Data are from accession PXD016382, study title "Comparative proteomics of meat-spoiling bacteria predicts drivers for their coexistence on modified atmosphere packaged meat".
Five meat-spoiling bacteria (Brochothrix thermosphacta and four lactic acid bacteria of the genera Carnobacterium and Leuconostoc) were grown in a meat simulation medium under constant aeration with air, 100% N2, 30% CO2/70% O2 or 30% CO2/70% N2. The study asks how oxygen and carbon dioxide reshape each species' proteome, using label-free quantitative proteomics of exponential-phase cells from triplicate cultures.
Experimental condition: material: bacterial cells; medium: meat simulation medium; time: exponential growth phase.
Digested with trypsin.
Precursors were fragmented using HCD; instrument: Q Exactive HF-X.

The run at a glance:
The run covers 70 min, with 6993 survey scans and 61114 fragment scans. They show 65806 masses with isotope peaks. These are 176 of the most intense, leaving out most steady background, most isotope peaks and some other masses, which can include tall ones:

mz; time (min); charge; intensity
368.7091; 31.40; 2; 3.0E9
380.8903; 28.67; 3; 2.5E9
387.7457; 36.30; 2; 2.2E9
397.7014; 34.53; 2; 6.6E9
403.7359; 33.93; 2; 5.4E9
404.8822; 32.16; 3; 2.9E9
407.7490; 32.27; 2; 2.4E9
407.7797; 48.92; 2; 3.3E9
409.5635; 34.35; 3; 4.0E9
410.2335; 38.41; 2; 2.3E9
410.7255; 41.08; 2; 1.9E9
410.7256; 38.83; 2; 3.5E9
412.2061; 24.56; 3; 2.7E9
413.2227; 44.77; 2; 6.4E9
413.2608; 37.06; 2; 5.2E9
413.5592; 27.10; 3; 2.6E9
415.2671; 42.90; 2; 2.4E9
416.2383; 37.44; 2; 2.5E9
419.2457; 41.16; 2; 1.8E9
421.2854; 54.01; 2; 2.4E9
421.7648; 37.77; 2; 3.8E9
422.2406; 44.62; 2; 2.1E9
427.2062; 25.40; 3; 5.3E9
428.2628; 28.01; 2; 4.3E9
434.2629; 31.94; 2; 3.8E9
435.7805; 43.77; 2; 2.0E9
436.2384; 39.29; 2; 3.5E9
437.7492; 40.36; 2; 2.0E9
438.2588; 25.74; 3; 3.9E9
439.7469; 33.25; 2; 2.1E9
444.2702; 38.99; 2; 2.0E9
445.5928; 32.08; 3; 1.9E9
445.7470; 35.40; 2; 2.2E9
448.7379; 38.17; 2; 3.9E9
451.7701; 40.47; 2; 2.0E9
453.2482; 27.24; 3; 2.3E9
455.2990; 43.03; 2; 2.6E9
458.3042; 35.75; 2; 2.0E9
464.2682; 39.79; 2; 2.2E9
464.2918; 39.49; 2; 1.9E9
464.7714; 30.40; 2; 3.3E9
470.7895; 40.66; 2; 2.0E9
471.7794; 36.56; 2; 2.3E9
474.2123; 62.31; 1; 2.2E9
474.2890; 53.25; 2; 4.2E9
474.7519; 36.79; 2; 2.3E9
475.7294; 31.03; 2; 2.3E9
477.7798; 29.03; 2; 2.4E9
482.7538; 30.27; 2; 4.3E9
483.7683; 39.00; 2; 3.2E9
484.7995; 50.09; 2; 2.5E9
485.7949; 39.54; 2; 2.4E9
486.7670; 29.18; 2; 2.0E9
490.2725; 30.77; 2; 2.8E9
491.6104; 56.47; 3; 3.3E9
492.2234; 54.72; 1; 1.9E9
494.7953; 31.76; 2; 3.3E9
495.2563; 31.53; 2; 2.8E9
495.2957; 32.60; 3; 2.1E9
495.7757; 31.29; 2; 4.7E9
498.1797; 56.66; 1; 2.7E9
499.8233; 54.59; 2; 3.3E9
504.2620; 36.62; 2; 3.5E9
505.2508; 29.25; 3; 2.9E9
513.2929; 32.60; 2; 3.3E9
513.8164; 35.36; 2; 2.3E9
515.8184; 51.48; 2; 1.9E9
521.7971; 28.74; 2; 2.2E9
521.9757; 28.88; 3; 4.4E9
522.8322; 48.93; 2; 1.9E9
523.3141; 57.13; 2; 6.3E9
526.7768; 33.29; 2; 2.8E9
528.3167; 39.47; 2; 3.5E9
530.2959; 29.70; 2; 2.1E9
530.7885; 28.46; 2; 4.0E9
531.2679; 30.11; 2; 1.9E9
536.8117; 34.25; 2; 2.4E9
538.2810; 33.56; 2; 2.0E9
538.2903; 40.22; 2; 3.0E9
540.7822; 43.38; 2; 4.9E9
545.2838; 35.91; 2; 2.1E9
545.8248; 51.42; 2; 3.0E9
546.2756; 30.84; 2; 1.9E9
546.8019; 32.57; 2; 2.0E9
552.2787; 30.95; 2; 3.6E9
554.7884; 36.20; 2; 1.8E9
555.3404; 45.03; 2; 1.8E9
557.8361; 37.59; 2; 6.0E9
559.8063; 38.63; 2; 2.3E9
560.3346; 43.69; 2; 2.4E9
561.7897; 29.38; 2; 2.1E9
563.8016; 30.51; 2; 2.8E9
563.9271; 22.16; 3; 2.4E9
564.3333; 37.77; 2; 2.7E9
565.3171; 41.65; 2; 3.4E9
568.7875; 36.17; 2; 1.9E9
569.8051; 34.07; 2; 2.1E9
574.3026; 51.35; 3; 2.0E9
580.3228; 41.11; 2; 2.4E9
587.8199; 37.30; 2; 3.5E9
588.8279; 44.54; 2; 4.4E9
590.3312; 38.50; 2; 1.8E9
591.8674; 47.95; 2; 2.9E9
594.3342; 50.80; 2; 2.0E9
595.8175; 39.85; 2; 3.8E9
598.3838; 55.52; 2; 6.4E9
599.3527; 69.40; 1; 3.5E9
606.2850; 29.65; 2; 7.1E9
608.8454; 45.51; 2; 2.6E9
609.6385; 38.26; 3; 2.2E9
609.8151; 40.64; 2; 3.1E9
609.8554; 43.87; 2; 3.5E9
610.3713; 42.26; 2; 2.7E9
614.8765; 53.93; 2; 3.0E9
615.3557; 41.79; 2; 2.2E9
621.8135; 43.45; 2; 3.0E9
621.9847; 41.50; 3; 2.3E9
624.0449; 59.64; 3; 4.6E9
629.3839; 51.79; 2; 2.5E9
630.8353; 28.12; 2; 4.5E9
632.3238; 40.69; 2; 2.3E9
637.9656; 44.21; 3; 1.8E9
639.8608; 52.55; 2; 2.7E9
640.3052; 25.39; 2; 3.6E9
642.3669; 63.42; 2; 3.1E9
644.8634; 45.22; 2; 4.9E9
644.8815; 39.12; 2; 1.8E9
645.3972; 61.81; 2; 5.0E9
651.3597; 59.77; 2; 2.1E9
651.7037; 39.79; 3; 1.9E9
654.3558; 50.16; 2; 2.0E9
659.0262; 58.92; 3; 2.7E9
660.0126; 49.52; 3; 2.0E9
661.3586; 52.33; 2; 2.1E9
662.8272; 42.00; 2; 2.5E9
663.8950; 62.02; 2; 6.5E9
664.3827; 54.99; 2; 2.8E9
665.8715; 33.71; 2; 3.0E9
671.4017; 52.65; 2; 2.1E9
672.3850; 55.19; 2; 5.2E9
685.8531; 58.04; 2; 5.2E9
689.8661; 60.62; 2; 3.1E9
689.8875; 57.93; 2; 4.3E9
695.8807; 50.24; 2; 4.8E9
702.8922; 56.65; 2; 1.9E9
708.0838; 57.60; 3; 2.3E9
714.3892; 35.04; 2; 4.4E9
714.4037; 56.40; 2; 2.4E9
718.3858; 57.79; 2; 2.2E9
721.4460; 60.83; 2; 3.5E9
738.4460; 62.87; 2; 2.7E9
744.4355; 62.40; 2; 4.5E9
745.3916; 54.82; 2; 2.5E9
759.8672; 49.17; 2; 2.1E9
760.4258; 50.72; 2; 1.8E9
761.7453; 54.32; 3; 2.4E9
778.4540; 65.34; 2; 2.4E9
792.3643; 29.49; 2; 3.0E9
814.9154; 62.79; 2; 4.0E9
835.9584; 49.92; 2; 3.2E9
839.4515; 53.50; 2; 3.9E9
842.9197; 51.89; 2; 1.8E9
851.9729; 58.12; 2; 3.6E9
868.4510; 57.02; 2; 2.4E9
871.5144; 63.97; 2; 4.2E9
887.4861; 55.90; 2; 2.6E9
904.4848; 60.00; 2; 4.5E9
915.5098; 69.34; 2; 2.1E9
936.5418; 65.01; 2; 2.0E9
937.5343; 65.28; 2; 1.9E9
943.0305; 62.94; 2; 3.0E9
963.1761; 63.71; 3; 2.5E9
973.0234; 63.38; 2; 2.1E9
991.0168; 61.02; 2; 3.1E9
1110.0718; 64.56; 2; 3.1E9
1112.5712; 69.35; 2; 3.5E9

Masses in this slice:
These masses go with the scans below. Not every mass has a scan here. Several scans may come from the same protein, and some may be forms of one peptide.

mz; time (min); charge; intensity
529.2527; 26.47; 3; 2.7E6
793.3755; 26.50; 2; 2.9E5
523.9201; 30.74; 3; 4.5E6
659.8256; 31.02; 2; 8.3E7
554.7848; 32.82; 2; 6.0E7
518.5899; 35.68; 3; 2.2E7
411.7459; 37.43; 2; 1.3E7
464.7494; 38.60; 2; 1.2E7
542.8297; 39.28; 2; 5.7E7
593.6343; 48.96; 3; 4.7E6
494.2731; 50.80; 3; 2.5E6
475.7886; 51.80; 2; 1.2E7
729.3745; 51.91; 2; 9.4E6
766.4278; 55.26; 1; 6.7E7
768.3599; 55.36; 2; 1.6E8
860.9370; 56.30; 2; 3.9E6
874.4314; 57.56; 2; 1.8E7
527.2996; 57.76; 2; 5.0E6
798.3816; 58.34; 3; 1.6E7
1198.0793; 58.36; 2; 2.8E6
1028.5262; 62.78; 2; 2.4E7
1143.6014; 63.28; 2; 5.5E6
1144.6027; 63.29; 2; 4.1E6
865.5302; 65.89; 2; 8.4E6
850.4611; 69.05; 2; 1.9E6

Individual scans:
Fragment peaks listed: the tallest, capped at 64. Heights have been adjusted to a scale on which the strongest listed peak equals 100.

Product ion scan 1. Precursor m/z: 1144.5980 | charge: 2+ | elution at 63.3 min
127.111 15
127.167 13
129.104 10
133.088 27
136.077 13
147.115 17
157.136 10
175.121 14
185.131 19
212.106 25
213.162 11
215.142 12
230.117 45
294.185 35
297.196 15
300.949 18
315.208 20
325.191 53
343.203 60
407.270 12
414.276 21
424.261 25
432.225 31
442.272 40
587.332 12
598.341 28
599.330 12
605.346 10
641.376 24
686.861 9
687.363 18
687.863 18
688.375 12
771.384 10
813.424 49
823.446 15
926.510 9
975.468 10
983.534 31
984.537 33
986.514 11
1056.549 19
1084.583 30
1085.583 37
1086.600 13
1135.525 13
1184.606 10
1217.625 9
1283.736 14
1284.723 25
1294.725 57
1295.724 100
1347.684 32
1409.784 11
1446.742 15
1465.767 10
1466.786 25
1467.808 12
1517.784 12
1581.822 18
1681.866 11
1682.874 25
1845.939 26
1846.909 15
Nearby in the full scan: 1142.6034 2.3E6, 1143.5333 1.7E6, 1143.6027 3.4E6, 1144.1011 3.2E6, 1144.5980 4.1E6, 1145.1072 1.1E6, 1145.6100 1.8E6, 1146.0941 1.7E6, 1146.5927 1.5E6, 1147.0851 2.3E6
Peptide: GATLVYTDGN(+0.98)PITGIGDSFIFK selected as M+1 [high]
Labelled peaks: y12 isotope (1295.724), b4 (343.203), y12 (1294.725), b4-H2O (325.191), y7 (813.424), b3 (230.117), b5 (442.272), y10 isotope (1085.583), y2 (294.185), y9 isotope (984.537), y9 (983.534), y10 (1084.583), b3-H2O (212.106), b5-H2O (424.261), y14 (1466.786), y5 (641.376), a5 (414.276), a4 (315.208), y1 (147.115), Y immonium (136.077), b6-H2O (587.332), b7-H2O (688.375), y3 (407.270), y1-H2O (129.104), y8 (926.510)

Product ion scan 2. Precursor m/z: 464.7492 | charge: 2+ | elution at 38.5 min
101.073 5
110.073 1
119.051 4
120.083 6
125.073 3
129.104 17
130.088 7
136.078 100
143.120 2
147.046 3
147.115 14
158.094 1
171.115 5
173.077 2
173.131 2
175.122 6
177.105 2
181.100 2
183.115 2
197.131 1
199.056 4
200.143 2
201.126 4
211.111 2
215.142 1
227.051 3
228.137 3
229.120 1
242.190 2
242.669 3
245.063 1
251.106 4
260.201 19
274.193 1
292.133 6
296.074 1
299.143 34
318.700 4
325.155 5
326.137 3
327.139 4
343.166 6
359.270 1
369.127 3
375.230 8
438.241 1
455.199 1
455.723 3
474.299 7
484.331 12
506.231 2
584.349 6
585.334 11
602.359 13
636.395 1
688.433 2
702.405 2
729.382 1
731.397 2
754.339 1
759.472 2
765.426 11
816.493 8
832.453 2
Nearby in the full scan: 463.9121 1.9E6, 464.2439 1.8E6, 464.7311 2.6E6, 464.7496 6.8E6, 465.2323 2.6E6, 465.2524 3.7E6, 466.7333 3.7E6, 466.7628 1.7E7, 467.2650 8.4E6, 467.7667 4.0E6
Peptide: YYQVDLK [very high]
Labelled peaks: Y immonium (136.078), a2 (299.143), y2 (260.201), y1-H2O (129.104), y1 (147.115), y5 (602.359), y5-NH3 (585.334), y6 (765.426), y3 (375.230), y4 (474.299), y1-NH3 (130.088), internal-YQ (292.133), internal-QVD (343.166), y5-H2O (584.349), Q immonium (101.073), internal-DL-CO (201.126), b2 (327.139), internal-QV (228.137), internal-YQVD (506.231), y2-H2O (242.190), internal-QV-CO (200.143), b3 (455.199), internal-DL (229.120)

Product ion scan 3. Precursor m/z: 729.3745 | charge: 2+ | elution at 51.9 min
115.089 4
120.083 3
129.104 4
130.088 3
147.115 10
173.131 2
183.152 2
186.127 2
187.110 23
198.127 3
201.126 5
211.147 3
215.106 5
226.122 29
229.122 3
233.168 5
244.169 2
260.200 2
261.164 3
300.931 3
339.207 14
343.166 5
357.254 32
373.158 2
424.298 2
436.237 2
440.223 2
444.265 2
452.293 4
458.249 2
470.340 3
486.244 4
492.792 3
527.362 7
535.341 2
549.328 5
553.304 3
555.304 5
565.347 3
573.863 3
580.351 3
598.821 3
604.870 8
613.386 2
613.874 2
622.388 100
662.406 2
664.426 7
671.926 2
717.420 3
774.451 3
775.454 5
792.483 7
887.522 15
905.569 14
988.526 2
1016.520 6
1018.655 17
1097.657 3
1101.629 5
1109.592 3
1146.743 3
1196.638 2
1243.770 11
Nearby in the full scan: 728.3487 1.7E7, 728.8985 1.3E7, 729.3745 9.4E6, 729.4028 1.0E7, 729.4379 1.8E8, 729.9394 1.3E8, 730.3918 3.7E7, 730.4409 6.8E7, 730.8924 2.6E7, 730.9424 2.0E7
Peptide: DLNVSQFSTATFK [high]
Labelled peaks: y1 (147.115), y9 (1016.520), a2 (201.126), b3 (343.166), y1-NH3 (130.088), F immonium (120.083), b2 (229.122)

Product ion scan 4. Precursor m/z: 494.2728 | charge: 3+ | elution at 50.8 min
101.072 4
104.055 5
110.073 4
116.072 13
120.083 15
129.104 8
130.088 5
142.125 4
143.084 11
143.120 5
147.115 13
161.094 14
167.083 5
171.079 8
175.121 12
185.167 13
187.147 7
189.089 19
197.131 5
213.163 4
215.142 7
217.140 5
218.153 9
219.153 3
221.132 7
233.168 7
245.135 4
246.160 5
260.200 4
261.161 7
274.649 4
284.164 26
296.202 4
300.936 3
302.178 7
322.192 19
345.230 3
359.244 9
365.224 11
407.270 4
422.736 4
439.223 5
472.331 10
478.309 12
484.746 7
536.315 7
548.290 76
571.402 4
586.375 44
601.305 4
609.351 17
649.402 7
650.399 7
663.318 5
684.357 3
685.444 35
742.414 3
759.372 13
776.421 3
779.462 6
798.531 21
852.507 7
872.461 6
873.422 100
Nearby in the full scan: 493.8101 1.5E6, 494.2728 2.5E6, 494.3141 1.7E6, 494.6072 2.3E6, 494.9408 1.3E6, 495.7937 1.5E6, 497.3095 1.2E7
Peptide: LDRDTTGLMLFAK [very high]
Labelled peaks: y5 (609.351), F immonium (120.083), b7 (759.372), y1 (147.115), y4 (478.309), y3 (365.224), y2 (218.153), y1-H2O (129.104), b8 (872.461), y7 (779.462), M immonium (104.055), y1-NH3 (130.088), b5 (601.305), y12^2 (684.357)
Likely interfering peptide: STLVNLIAR [z=2] - y1 (175.121), b2 (189.089), y2 (246.160), b3 (302.178), y3 (359.244), y4 (472.331), y5 (586.375), y6 (685.444), y7 (798.531)

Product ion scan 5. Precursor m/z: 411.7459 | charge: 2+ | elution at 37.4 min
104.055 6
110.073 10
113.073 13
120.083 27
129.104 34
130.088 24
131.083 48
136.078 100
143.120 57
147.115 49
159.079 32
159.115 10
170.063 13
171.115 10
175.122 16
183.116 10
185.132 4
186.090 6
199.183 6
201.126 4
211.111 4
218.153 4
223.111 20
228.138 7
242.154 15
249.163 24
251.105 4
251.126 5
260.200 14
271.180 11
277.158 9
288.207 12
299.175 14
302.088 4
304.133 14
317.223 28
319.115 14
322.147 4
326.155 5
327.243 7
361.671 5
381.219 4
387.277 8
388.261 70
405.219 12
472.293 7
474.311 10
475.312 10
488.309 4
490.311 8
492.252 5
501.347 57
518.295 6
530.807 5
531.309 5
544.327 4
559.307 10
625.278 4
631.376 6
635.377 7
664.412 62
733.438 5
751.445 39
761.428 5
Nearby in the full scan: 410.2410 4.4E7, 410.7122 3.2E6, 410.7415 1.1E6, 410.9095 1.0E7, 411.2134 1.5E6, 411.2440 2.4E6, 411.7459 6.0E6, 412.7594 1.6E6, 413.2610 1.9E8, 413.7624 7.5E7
Peptide: ASYIAGIK [very high]
Labelled peaks: Y immonium (136.078), y4 (388.261), y6 (664.412), internal-GI-CO (143.120), y5 (501.347), y1 (147.115), a2 (131.083), y7 (751.445), y1-H2O (129.104), b2 (159.079), y3 (317.223), y1-NH3 (130.088), internal-YI-CO (249.163), internal-SY-CO (223.111), internal-IAG (242.154), y2 (260.200), b3-H2O (304.133), internal-YIAG (405.219), internal-GI (171.115), internal-YI (277.158), y7-H2O (733.438), internal-IA (185.132), internal-SY (251.105), b3 (322.147)

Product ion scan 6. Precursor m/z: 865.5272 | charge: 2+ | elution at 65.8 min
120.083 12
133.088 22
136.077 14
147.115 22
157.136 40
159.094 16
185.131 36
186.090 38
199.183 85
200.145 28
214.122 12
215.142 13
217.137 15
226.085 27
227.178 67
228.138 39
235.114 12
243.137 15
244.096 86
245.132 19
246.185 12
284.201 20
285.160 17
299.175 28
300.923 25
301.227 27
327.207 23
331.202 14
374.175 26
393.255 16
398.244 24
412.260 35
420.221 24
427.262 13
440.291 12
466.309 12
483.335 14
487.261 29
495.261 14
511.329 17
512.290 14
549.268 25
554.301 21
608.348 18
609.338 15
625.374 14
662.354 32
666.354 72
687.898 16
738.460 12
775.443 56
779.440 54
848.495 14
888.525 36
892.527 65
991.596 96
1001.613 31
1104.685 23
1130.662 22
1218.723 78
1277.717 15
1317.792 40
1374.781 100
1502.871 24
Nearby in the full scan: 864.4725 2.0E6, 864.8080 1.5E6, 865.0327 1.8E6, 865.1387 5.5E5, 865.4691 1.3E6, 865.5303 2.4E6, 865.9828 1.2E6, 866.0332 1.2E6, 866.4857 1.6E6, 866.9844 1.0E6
Peptide: LLGQVNIVLLGTDFVK selected as M+1 [very high]
Labelled peaks: y9 (991.596), a2 (199.183), y11 (1218.723), y6 (666.354), b2 (227.178), y8 (892.527), y7 (779.440), y12 (1317.792), internal-QV (228.138), internal-GQ (186.090), b4 (412.260), internal-LGQ (299.175), y14 (1502.871), internal-LGQV (398.244), internal-VNI (327.207), y10 (1104.685), y1 (147.115), b3 (284.201), b6-NH3 (608.348), b5 (511.329), internal-GQV (285.160), y3 (393.255), y5 (609.338), a5 (483.335), b6 (625.374), F immonium (120.083), y2 (246.185), internal-NIVL (440.291), b7 (738.460), internal-VN (214.122)

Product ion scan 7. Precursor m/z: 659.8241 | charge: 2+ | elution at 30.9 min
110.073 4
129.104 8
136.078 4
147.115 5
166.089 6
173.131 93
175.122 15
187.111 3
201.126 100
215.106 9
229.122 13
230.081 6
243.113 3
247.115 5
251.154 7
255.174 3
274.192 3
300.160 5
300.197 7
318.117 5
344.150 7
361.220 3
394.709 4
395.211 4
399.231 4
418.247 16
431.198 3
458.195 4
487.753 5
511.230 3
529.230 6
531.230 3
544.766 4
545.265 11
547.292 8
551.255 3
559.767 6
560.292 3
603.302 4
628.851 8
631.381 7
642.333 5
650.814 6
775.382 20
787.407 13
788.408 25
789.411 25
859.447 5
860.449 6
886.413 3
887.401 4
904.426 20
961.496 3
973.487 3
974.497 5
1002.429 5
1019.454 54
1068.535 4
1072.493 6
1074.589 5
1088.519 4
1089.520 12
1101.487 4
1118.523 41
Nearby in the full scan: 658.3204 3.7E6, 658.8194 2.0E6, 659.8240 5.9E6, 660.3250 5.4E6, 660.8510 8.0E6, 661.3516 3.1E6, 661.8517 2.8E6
Peptide: SIVDENNEGSVR [very high]
Labelled peaks: b2 (201.126), a2 (173.131), y9 (1019.454), y10 (1118.523), y8 (904.426), y7 (775.382), y4 (418.247), y1 (175.122), internal-VD (215.106), y5 (547.292), internal-VDE (344.150), b3 (300.197), precursor-H2O^2 (650.814), y10^2 (559.767), y9-NH3 (1002.429), internal-VDEN (458.195), y8-NH3 (887.401), y10-NH3^2 (551.255), internal-SV (187.111), y8-H2O (886.413), y2 (274.192)

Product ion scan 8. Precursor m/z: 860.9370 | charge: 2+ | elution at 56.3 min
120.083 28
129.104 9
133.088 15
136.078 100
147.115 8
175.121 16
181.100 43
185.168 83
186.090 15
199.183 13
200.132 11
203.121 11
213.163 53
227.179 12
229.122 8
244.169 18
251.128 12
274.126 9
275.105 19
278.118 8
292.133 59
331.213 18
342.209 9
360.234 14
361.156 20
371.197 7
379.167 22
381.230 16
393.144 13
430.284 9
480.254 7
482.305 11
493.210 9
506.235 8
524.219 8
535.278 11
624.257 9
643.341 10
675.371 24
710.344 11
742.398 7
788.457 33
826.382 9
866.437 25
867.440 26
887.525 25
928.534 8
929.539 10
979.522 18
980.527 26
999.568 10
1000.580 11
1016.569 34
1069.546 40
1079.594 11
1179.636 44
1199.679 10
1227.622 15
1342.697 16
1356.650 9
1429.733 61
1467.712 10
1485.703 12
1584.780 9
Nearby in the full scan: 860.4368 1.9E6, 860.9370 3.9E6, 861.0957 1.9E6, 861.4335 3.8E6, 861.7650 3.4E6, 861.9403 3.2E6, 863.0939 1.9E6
Peptide: YQSYYEVINMVGVR [very high]
Labelled peaks: Y immonium (136.078), internal-VI-CO (185.168), y12 (1429.733), b2 (292.133), internal-VI (213.163), y10 (1179.636), y9 (1016.569), y7 (788.457), y8 (887.525), y6 (675.371), b3 (379.167), b3-H2O (361.156), b2-NH3 (275.105), y3 (331.213), y11 (1342.697), y1 (175.121), internal-EVI (342.209), b2-H2O (274.126), y4 (430.284), b4-H2O (524.219), internal-EV (229.122)

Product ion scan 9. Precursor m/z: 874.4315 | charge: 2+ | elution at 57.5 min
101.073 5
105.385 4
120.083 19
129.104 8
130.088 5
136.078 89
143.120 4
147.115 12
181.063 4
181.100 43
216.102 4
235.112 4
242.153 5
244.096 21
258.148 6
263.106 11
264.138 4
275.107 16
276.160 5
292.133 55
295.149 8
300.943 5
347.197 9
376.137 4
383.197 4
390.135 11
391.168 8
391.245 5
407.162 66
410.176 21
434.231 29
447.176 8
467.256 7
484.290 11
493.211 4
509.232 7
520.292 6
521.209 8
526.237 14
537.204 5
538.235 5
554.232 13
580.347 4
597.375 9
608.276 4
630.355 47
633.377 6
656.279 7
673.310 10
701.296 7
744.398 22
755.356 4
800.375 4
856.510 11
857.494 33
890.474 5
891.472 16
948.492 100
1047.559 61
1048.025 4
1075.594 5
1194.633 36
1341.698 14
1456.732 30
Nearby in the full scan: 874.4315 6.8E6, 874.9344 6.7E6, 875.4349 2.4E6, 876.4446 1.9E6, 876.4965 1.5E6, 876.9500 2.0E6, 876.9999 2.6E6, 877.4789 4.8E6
Peptide: YQDFFVGFNPVSAEK [very high]
Labelled peaks: y9 (948.492), Y immonium (136.078), b3 (407.162), y10 (1047.559), b2 (292.133), y6 (630.355), y11 (1194.633), y13 (1456.732), y4 (434.231), y7 (744.398), internal-DFF (410.176), internal-QD (244.096), F immonium (120.083), y8 (891.472), b2-NH3 (275.107), a4 (526.237), y12 (1341.698), b4 (554.232), y1 (147.115), internal-DF (263.106), b3-NH3 (390.135), a5 (673.310), y3 (347.197), internal-FF (295.149), internal-QDF (391.168), y1-H2O (129.104), b5 (701.296), y2-H2O (258.148), y2 (276.160), internal-QDFF (538.235), b4-NH3 (537.204), y1-NH3 (130.088), Q immonium (101.073), a2 (264.138), b6 (800.375), internal-QD-CO (216.102), internal-DF-CO (235.112)

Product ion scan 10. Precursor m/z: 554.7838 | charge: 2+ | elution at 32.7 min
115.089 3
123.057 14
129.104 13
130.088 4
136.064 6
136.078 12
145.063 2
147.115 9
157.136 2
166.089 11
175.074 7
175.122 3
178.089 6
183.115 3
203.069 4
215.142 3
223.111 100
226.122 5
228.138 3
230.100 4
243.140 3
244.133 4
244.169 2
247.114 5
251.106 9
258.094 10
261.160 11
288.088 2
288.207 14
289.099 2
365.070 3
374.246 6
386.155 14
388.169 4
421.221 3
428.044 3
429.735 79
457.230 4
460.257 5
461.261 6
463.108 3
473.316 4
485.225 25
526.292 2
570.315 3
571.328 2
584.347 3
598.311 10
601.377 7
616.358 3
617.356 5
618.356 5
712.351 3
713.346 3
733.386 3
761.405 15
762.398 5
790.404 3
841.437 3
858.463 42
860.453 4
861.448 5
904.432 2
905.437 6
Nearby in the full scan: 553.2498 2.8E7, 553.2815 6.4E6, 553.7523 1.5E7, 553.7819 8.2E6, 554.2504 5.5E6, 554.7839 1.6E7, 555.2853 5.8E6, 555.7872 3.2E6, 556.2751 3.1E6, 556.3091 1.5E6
Peptide: SYPC(+57.02)QVINK [very high]
Labelled peaks: a2 (223.111), y7^2 (429.735), y7 (858.463), internal-PC(+57.02)QV (485.225), y6 (761.405), internal-PC(+57.02)Q (386.155), y1-H2O (129.104), Y immonium (136.078), y2 (261.160), internal-PC(+57.02) (258.094), internal-PC(+57.02)QVI (598.311), y1 (147.115), b2 (251.106), y5 (601.377), y3 (374.246), internal-PC(+57.02)-CO (230.100), y2-NH3 (244.133), y4 (473.316), y1-NH3 (130.088), internal-C(+57.02)QV (388.169), internal-PC(+57.02)QVIN (712.351), y7-NH3^2 (421.221), y5-NH3 (584.347), internal-QV (228.138), y7-NH3 (841.437), internal-C(+57.02)Q (289.099)

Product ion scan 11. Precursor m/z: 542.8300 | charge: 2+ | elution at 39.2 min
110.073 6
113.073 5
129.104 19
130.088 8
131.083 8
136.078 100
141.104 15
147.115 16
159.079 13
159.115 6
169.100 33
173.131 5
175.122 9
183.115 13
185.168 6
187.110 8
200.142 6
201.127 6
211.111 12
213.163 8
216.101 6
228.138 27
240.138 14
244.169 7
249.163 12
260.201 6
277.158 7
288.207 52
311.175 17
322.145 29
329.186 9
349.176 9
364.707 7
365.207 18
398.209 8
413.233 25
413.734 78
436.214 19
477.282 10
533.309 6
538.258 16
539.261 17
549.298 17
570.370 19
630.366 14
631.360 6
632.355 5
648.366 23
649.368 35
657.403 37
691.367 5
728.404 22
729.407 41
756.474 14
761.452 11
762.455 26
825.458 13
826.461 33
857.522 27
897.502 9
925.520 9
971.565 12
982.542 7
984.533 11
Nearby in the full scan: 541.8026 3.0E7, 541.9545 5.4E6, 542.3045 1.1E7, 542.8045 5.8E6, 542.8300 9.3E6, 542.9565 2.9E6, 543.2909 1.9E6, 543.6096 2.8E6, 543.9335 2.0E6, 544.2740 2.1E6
Peptide: INTVSPNVLK [very high]
Labelled peaks: y6 (657.403), y8 (857.522), b2 (228.138), y1-H2O (129.104), y5 (570.370), b3-H2O (311.175), y1 (147.115), y7 (756.474), b8 (825.458), y9 (971.565), b2-NH3 (211.111), y9-H2O^2 (477.282), b3 (329.186), y1-NH3 (130.088), internal-VSPN (398.209), a2 (200.142), y2 (260.201)
Likely interfering peptide: TGYIVISSDK [z=2] - b2 (159.079), b3 (322.145), y3 (349.176), y5 (549.298), y6 (648.366), y7 (761.452)

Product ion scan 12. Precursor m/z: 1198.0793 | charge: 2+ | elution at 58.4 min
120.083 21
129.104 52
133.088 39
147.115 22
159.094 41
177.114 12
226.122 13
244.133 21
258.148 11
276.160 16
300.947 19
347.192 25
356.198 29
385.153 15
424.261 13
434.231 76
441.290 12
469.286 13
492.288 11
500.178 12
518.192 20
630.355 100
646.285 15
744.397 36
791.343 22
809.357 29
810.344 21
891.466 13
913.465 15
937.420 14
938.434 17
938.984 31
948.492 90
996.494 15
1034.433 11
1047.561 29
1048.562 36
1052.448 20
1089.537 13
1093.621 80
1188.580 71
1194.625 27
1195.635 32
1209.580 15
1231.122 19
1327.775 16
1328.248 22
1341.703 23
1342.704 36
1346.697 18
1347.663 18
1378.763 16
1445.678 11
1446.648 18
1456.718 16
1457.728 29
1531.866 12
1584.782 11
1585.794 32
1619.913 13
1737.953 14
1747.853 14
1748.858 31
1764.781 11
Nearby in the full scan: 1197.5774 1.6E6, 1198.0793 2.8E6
Peptide: ESWDKYQDFFVGFNPVSAEK selected as M+2 [very high]
Labelled peaks: y6 (630.355), y9 (948.492), y4 (434.231), y1-H2O (129.104), W immonium (159.094), y10 isotope (1048.562), y12 isotope (1342.704), y7 (744.397), y11 isotope (1195.635), y14 isotope (1585.794), y15 isotope (1748.858), y10 (1047.561), y13 isotope (1457.728), b6 (809.357), y11 (1194.625), y3 (347.192), y12 (1341.703), b6-H2O (791.343), y1 (147.115), internal-DK (244.133), F immonium (120.083), b8 (1052.448), b4 (518.192), y2 (276.160), y13 (1456.718), b5 (646.285), b3-H2O (385.153), b7 (937.420), y15 (1747.853), y8 (891.466), b4-H2O (500.178), y2-H2O (258.148), b8-H2O (1034.433), y14 (1584.782)

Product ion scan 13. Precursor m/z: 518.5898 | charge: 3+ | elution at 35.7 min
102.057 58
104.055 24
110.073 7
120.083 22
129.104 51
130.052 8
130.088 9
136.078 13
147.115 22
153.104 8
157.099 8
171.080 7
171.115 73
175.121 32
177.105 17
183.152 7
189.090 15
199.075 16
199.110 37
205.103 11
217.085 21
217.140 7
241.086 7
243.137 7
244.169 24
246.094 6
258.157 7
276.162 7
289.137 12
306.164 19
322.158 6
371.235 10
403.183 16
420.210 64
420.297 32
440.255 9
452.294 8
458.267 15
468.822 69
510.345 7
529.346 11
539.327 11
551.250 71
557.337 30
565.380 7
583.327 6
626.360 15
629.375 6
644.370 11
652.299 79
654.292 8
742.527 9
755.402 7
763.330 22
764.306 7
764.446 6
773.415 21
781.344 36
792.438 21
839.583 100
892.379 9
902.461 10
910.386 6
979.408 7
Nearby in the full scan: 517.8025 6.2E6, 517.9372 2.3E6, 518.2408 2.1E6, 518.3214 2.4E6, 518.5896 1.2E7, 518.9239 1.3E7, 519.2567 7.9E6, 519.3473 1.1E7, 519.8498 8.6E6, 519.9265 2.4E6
Peptide: KIESVSEETMNMR [very high]
Labelled peaks: y5 (652.299), y4 (551.250), y3 (420.210), E immonium (102.057), y6 (781.344), y1 (175.121), b5 (557.337), M immonium (104.055), y6-H2O (763.330), b7 (773.415), internal-ES (217.085), y2 (306.164), internal-ES-H2O (199.075), y3-NH3 (403.183), b4 (458.267), b6-H2O (626.360), internal-ES-CO (189.090), y2-NH3 (289.137), b5-H2O (539.327), b6 (644.370), b8 (902.461), b3 (371.235), b4-H2O (440.255), y7-H2O (892.379), y8-H2O (979.408), internal-IE (243.137), b7-H2O (755.402), y7 (910.386), internal-MN (246.094)

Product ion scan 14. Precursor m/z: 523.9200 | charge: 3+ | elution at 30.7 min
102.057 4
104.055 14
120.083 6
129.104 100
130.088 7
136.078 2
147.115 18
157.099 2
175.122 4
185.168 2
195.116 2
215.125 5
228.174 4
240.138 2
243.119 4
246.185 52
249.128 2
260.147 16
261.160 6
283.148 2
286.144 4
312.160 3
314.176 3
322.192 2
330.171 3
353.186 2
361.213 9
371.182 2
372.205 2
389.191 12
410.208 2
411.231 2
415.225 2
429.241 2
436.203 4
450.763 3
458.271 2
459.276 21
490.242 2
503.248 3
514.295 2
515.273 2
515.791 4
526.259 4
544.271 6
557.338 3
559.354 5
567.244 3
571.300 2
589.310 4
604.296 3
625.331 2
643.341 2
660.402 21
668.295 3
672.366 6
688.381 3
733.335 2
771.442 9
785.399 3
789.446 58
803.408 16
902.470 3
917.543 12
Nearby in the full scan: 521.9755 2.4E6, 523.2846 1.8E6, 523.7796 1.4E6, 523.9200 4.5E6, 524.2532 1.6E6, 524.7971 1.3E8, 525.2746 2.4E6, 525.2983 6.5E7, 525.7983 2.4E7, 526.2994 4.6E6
Peptide: no confident match

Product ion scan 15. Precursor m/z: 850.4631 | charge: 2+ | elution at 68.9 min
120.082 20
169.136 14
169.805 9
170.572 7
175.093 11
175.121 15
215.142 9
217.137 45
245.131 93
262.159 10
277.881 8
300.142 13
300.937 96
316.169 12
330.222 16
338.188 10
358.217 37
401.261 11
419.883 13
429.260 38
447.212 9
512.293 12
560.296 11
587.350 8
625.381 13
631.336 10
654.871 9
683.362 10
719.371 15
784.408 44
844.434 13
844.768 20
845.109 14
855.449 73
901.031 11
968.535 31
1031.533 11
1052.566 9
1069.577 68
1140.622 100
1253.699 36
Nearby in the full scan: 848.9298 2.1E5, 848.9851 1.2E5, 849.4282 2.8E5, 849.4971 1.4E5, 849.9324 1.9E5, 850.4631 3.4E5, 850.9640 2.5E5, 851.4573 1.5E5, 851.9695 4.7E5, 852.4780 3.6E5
Peptide: MAPFIATLATM(+15.99)TIFR [low]; MAPFIATLATMTIYR [very low]
Labelled peaks (best match): y10 (1140.622), internal-PF (245.131), y7 (855.449), y9 (1069.577), internal-PF-CO (217.137), y6 (784.408), internal-PFI (358.217), y11 (1253.699), y8 (968.535), F immonium (120.082), y1 (175.121), b3 (300.142), internal-APF (316.169), a2 (175.093), b5 (560.296), b6 (631.336), y5 (683.362), internal-TL (215.142), b4 (447.212), y9-NH3 (1052.566)

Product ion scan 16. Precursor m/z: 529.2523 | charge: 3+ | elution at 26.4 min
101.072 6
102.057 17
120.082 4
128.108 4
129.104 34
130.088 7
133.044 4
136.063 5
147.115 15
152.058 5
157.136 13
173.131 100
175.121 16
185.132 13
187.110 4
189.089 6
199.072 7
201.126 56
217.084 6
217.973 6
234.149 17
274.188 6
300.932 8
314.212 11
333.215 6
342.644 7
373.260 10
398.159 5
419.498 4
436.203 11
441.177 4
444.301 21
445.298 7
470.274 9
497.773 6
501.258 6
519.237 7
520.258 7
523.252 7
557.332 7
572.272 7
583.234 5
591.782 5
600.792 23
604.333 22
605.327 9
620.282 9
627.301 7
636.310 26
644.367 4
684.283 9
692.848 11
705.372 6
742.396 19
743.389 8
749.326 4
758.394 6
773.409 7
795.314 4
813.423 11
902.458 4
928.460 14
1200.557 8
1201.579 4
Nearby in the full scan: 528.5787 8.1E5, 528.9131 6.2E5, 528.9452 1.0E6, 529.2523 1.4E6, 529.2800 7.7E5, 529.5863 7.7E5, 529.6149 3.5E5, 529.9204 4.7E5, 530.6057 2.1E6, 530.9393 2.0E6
Compared with scan 13, this peptide measures about 31.99 Da heavier. The peaks in common include that scan's b5, b6, b7, b8 and y1. Shifted by that mass: scan 13's y4 to 583.234, y5 to 684.283.
Peptide: KIESVSEETM(+15.99)NM(+15.99)R [high]
Labelled peaks: E immonium (102.057), y1 (175.121), y3 (436.203), y5-CH4SO (620.282), y5 (684.283), b5 (557.332), b7 (773.409), y4-CH4SO (519.237), precursor-H2O^3 (523.252), y5^2 (342.644), y4 (583.234), y6-H2O^2 (398.159), b6 (644.367), b8 (902.458), y6-CH4SO (749.326), y6-H2O (795.314)

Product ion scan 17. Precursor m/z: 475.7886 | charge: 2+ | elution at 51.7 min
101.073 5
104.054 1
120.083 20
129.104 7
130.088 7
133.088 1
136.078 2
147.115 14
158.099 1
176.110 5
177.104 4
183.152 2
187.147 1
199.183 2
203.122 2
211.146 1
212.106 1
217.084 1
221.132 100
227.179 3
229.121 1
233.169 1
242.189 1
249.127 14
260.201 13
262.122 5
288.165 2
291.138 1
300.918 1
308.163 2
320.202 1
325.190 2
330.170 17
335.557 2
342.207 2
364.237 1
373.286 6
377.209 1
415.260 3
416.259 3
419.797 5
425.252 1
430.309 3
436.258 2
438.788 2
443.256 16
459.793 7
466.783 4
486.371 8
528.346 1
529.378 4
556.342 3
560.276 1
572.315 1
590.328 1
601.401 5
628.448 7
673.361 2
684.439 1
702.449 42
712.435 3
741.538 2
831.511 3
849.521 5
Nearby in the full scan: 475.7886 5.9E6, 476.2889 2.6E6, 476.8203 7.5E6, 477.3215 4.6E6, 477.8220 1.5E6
Peptide: TFTDILIK [very high]
Labelled peaks: a2 (221.132), y6 (702.449), F immonium (120.083), internal-TDI (330.170), internal-TDIL (443.256), y1 (147.115), b2 (249.127), y2 (260.201), y4 (486.371), y1-H2O (129.104), y1-NH3 (130.088), y3 (373.286), y5 (601.401), y7 (849.521), precursor-H2O^2 (466.783), y7-H2O^2 (416.259), internal-IL (227.179), y7-H2O (831.511), internal-DIL (342.207), internal-IL-CO (199.183), b6-H2O (673.361), internal-DI (229.121), y2-H2O (242.189), internal-TD (217.084), b5-H2O (560.276), y6-H2O (684.439)

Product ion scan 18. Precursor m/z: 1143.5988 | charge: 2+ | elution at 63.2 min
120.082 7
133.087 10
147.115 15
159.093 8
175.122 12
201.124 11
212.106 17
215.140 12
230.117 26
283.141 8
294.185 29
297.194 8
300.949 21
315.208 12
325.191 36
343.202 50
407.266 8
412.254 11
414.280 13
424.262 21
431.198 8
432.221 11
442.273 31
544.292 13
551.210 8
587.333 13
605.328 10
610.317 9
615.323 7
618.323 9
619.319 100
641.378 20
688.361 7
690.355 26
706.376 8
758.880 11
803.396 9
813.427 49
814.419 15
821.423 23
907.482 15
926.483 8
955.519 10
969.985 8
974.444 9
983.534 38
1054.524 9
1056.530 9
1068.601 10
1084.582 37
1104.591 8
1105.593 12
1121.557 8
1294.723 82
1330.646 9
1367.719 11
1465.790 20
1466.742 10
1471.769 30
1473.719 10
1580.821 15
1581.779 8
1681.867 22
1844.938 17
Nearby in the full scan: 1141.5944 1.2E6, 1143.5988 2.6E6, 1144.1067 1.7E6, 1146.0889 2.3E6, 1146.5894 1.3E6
Peptide: GATLVYTDGNPITGIGDSFIFK [very high]
Labelled peaks: y12 (1294.723), b4 (343.202), y7 (813.427), y9 (983.534), y10 (1084.582), b4-H2O (325.191), b5 (442.273), y2 (294.185), b3 (230.117), b8 (821.423), y16 (1681.867), b5-H2O (424.262), y14 (1465.790), y5 (641.378), b3-H2O (212.106), y17 (1844.938), y15 (1580.821), y1 (147.115), a5 (414.280), a4 (315.208), F immonium (120.082)

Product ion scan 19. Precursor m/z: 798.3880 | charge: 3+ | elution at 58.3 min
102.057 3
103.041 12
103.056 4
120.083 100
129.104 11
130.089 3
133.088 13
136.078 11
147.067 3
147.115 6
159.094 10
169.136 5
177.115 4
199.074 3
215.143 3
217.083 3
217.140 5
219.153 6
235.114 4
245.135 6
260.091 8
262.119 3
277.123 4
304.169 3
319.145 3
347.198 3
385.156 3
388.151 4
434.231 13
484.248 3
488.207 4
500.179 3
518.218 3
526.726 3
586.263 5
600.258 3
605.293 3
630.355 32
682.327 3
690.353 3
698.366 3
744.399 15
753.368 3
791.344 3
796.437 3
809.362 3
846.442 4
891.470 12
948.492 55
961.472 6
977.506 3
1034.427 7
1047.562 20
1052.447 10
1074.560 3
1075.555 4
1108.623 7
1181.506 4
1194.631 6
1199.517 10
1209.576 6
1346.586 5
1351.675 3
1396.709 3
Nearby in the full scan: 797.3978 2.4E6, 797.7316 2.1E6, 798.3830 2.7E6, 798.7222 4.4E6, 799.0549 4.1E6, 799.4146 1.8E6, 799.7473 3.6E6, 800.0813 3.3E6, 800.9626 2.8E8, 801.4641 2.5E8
Compared with scan 9, this peptide measures about 645.29 Da heavier. Recurring here: that scan's y3, y4, y6, y7, y8, y9, y10 and y11. Moved by the same mass: that scan's b3 to 1052.447 (b8 here), b4 to 1199.517 (b9 here), b5 to 1346.586 (b10 here).
Peptide: ESWDKYQDFFVGFNPVSAEK [very high]
Labelled peaks: F immonium (120.083), y9 (948.492), y6 (630.355), y10 (1047.562), y7 (744.399), y4 (434.231), y8 (891.470), Y immonium (136.078), y1-H2O (129.104), b8 (1052.447), b9 (1199.517), W immonium (159.094), b8-H2O (1034.427), y1 (147.115), y11 (1194.631), b10 (1346.586), b9-H2O (1181.506), b2 (217.083), b3-H2O (385.156), b9^2 (600.258), internal-GFN (319.145), b2-H2O (199.074), b6-H2O (791.344), b6 (809.362), y3 (347.198), internal-PVSAE (484.248), b8^2 (526.726), a1 (102.057), y1-NH3 (130.089), b8-NH3^2 (518.218), internal-FVG (304.169)
Likely interfering peptide: SGDIDPSLIAYLM(+15.99)GK [z=2] - b3 (260.091), b5 (488.207), y6 (698.366), y10 (1108.623)

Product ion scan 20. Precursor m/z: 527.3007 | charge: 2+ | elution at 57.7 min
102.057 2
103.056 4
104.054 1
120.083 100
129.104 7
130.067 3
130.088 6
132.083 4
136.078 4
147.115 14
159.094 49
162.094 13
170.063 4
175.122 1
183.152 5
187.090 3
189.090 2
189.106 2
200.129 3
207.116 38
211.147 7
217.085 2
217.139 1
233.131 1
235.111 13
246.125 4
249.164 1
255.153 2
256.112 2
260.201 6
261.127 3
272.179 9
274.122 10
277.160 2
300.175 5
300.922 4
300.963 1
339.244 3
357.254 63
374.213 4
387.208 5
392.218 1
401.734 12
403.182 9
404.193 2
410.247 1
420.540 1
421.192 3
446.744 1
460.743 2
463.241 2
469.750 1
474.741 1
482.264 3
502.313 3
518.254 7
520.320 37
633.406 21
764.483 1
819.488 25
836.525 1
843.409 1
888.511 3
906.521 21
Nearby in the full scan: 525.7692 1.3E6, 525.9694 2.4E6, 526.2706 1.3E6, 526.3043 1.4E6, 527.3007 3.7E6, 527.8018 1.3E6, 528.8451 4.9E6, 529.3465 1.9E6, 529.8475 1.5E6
Peptide: FSWIYPLK [very high]
Labelled peaks: F immonium (120.083), y3 (357.254), W immonium (159.094), a2 (207.116), y4 (520.320), y6 (819.488), y5 (633.406), y7 (906.521), y1 (147.115), b2 (235.111), y6-NH3^2 (401.734), internal-SW (274.122), b3-H2O (403.182), internal-WI-CO (272.179), internal-PL (211.147), y1-H2O (129.104), y1-NH3 (130.088), y2 (260.201), internal-WI (300.175), internal-PL-CO (183.152), internal-SWI (387.208), internal-SW-CO (246.125), internal-IYP (374.213), Y immonium (136.078), b3 (421.192), internal-YP (261.127), y4-H2O (502.313), y3-H2O (339.244), y7-H2O (888.511), internal-SW-H2O (256.112), internal-WIY (463.241), internal-IY (277.160), y6^2 (410.247), internal-YP-CO (233.131), internal-IY-CO (249.164)

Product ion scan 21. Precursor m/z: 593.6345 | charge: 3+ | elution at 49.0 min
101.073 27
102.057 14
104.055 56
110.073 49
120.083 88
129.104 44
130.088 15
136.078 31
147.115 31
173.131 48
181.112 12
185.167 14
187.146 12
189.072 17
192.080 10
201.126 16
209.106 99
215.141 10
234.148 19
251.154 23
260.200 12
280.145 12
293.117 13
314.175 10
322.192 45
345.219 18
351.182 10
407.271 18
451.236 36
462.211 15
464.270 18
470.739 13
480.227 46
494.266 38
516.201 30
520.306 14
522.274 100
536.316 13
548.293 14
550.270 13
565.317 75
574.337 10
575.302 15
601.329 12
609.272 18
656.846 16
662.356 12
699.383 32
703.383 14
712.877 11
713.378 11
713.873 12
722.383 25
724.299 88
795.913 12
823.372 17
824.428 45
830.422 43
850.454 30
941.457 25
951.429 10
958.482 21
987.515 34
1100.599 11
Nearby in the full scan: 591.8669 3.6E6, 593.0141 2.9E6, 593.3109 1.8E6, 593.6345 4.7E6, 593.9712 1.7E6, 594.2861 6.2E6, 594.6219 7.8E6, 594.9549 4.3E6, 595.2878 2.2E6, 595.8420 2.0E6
Peptide: MGFNQTIHFENVVSR [very high]
Labelled peaks: F immonium (120.083), M immonium (104.055), H immonium (110.073), y14^2 (824.428), y8^2 (494.266), y8 (987.515), y7 (850.454), Q immonium (101.073), y12^2 (722.383), b2 (189.072), y11-NH3^2 (656.846), y6 (703.383), E immonium (102.057), y10^2 (601.329), y12-NH3^2 (713.873), y13^2 (795.913), y12-H2O^2 (713.378), y9 (1100.599), y5 (574.337)

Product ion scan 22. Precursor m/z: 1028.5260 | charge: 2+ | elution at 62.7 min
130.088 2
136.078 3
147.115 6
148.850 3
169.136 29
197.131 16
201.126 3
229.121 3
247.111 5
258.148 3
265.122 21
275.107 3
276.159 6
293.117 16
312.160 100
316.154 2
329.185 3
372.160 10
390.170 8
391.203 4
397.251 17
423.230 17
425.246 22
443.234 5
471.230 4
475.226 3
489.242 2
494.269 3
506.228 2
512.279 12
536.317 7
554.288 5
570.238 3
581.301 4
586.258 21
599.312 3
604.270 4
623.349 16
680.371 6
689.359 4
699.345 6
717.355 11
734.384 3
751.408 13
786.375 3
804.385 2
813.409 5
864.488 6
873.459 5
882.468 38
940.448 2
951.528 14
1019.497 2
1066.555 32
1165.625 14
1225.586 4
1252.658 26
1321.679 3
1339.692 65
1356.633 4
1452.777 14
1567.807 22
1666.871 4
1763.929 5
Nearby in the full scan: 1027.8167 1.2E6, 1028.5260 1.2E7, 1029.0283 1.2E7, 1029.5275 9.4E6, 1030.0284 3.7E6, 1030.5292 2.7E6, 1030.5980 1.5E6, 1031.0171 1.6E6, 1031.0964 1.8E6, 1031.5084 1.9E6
Peptide: EYPVDISSVDSIQSLFEK [very high]
Labelled peaks: internal-PVD (312.160), y12 (1339.692), y16^2 (882.468), y9 (1066.555), internal-PV-CO (169.136), y11 (1252.658), y14 (1567.807), internal-PVDI (425.246), a2 (265.122), b5-H2O (586.258), y3 (423.230), internal-PV (197.131), b2 (293.117), y5 (623.349), y10 (1165.625), y8 (951.528), y13 (1452.777), y6 (751.408), internal-PVDIS (512.279), b6 (717.355), b3-H2O (372.160), b3 (390.170), y4 (536.317), b6-H2O (699.345), y2 (276.159), y7 (864.488), y1 (147.115), y16-H2O^2 (873.459), y16 (1763.929), b4-H2O (471.230), b5 (604.270), y15 (1666.871), a6 (689.359), y2-H2O (258.148), b7-H2O (786.375), y12-H2O (1321.679), internal-PVDISS (599.312), y6-NH3 (734.384), b2-H2O (275.107), internal-YPVD (475.226), internal-DI (229.121), internal-SIQ (329.185), internal-IS (201.126), Y immonium (136.078), internal-DIS (316.154), b7 (804.385), y1-NH3 (130.088), b4 (489.242)

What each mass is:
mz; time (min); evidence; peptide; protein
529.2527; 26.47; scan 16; KIESVSEETM(+15.99)NM(+15.99)R; Uncharacterized protein (A0A7Z8CYY5)
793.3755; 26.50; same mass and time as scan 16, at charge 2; KIESVSEETM(+15.99)NM(+15.99)R; Uncharacterized protein (A0A7Z8CYY5)
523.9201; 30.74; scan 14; unknown; -
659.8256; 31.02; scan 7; SIVDENNEGSVR; Uncharacterized protein (A0A7Z8CYY5)
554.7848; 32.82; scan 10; SYPC(+57.02)QVINK; Uncharacterized protein (A0A7Z8CYY5)
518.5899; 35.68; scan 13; KIESVSEETMNMR; Uncharacterized protein (A0A7Z8CYY5)
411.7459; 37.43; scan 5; ASYIAGIK; rbsC
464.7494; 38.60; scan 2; YYQVDLK; DUF5085 domain-containing protein (A0A2R7ZYY5)
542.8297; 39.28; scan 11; INTVSPNVLK; Short chain dehydrogenase (A0A5F0MHU1)
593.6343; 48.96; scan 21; MGFNQTIHFENVVSR; DUF5085 domain-containing protein (A0A2R7ZYY5)
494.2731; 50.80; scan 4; LDRDTTGLMLFAK; Pseudouridine synthase (A0A2R8A017)
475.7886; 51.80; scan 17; TFTDILIK; DUF5085 domain-containing protein (A0A2R7ZYY5)
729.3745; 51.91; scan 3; DLNVSQFSTATFK; Uncharacterized protein (A0A7Z8CYY5)
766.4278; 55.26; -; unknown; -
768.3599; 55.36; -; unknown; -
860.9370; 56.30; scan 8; YQSYYEVINMVGVR; DUF5085 domain-containing protein (A0A2R7ZYY5)
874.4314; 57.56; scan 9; YQDFFVGFNPVSAEK; Short chain dehydrogenase (A0A5F0MHU1)
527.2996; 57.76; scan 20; FSWIYPLK; Pseudouridine synthase (A0A2R8A017)
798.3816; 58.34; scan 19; ESWDKYQDFFVGFNPVSAEK; Short chain dehydrogenase (A0A5F0MHU1)
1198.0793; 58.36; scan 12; ESWDKYQDFFVGFNPVSAEK selected as M+2; Short chain dehydrogenase (A0A5F0MHU1)
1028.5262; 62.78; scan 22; EYPVDISSVDSIQSLFEK; Short chain dehydrogenase (A0A5F0MHU1)
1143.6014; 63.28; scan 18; GATLVYTDGNPITGIGDSFIFK; rbsC
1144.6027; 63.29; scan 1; GATLVYTDGN(+0.98)PITGIGDSFIFK selected as M+1; rbsC
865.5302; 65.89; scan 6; LLGQVNIVLLGTDFVK selected as M+1; Short chain dehydrogenase (A0A5F0MHU1)
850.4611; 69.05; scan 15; MAPFIATLATM(+15.99)TIFR (uncertain); -

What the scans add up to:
- Scans 1, 5 and 18: 2 peptides of Ribose ABC transporter permease (rbsC, A0AAW8RA05). These scans cover residues 136-157 and 203-210 of its 316 residues.
- Scans 2, 8, 17 and 21: 4 peptides of DUF5085 domain-containing protein (CKN69_01130, A0A2R7ZYY5). These scans cover residues 13-34, 94-107 and 149-156 of its 161 residues.
- Scans 3, 7, 10, 13 and 16: 4 peptides of Uncharacterized protein (CKN69_09880, A0A7Z8CYY5). These scans cover residues 4-16, 19-31, 38-49 and 83-91 of its 99 residues.
- Scans 4 and 20: 2 peptides of Pseudouridine synthase (CKN69_08115, A0A2R8A017). These scans cover residues 3-10 and 133-145 of its 302 residues.
- Scans 6, 9, 11, 12, 19 and 22: 5 peptides of Short chain dehydrogenase (CKN69_00605, A0A5F0MHU1). These scans cover residues 36-53, 88-103 and 150-179 of its 200 residues.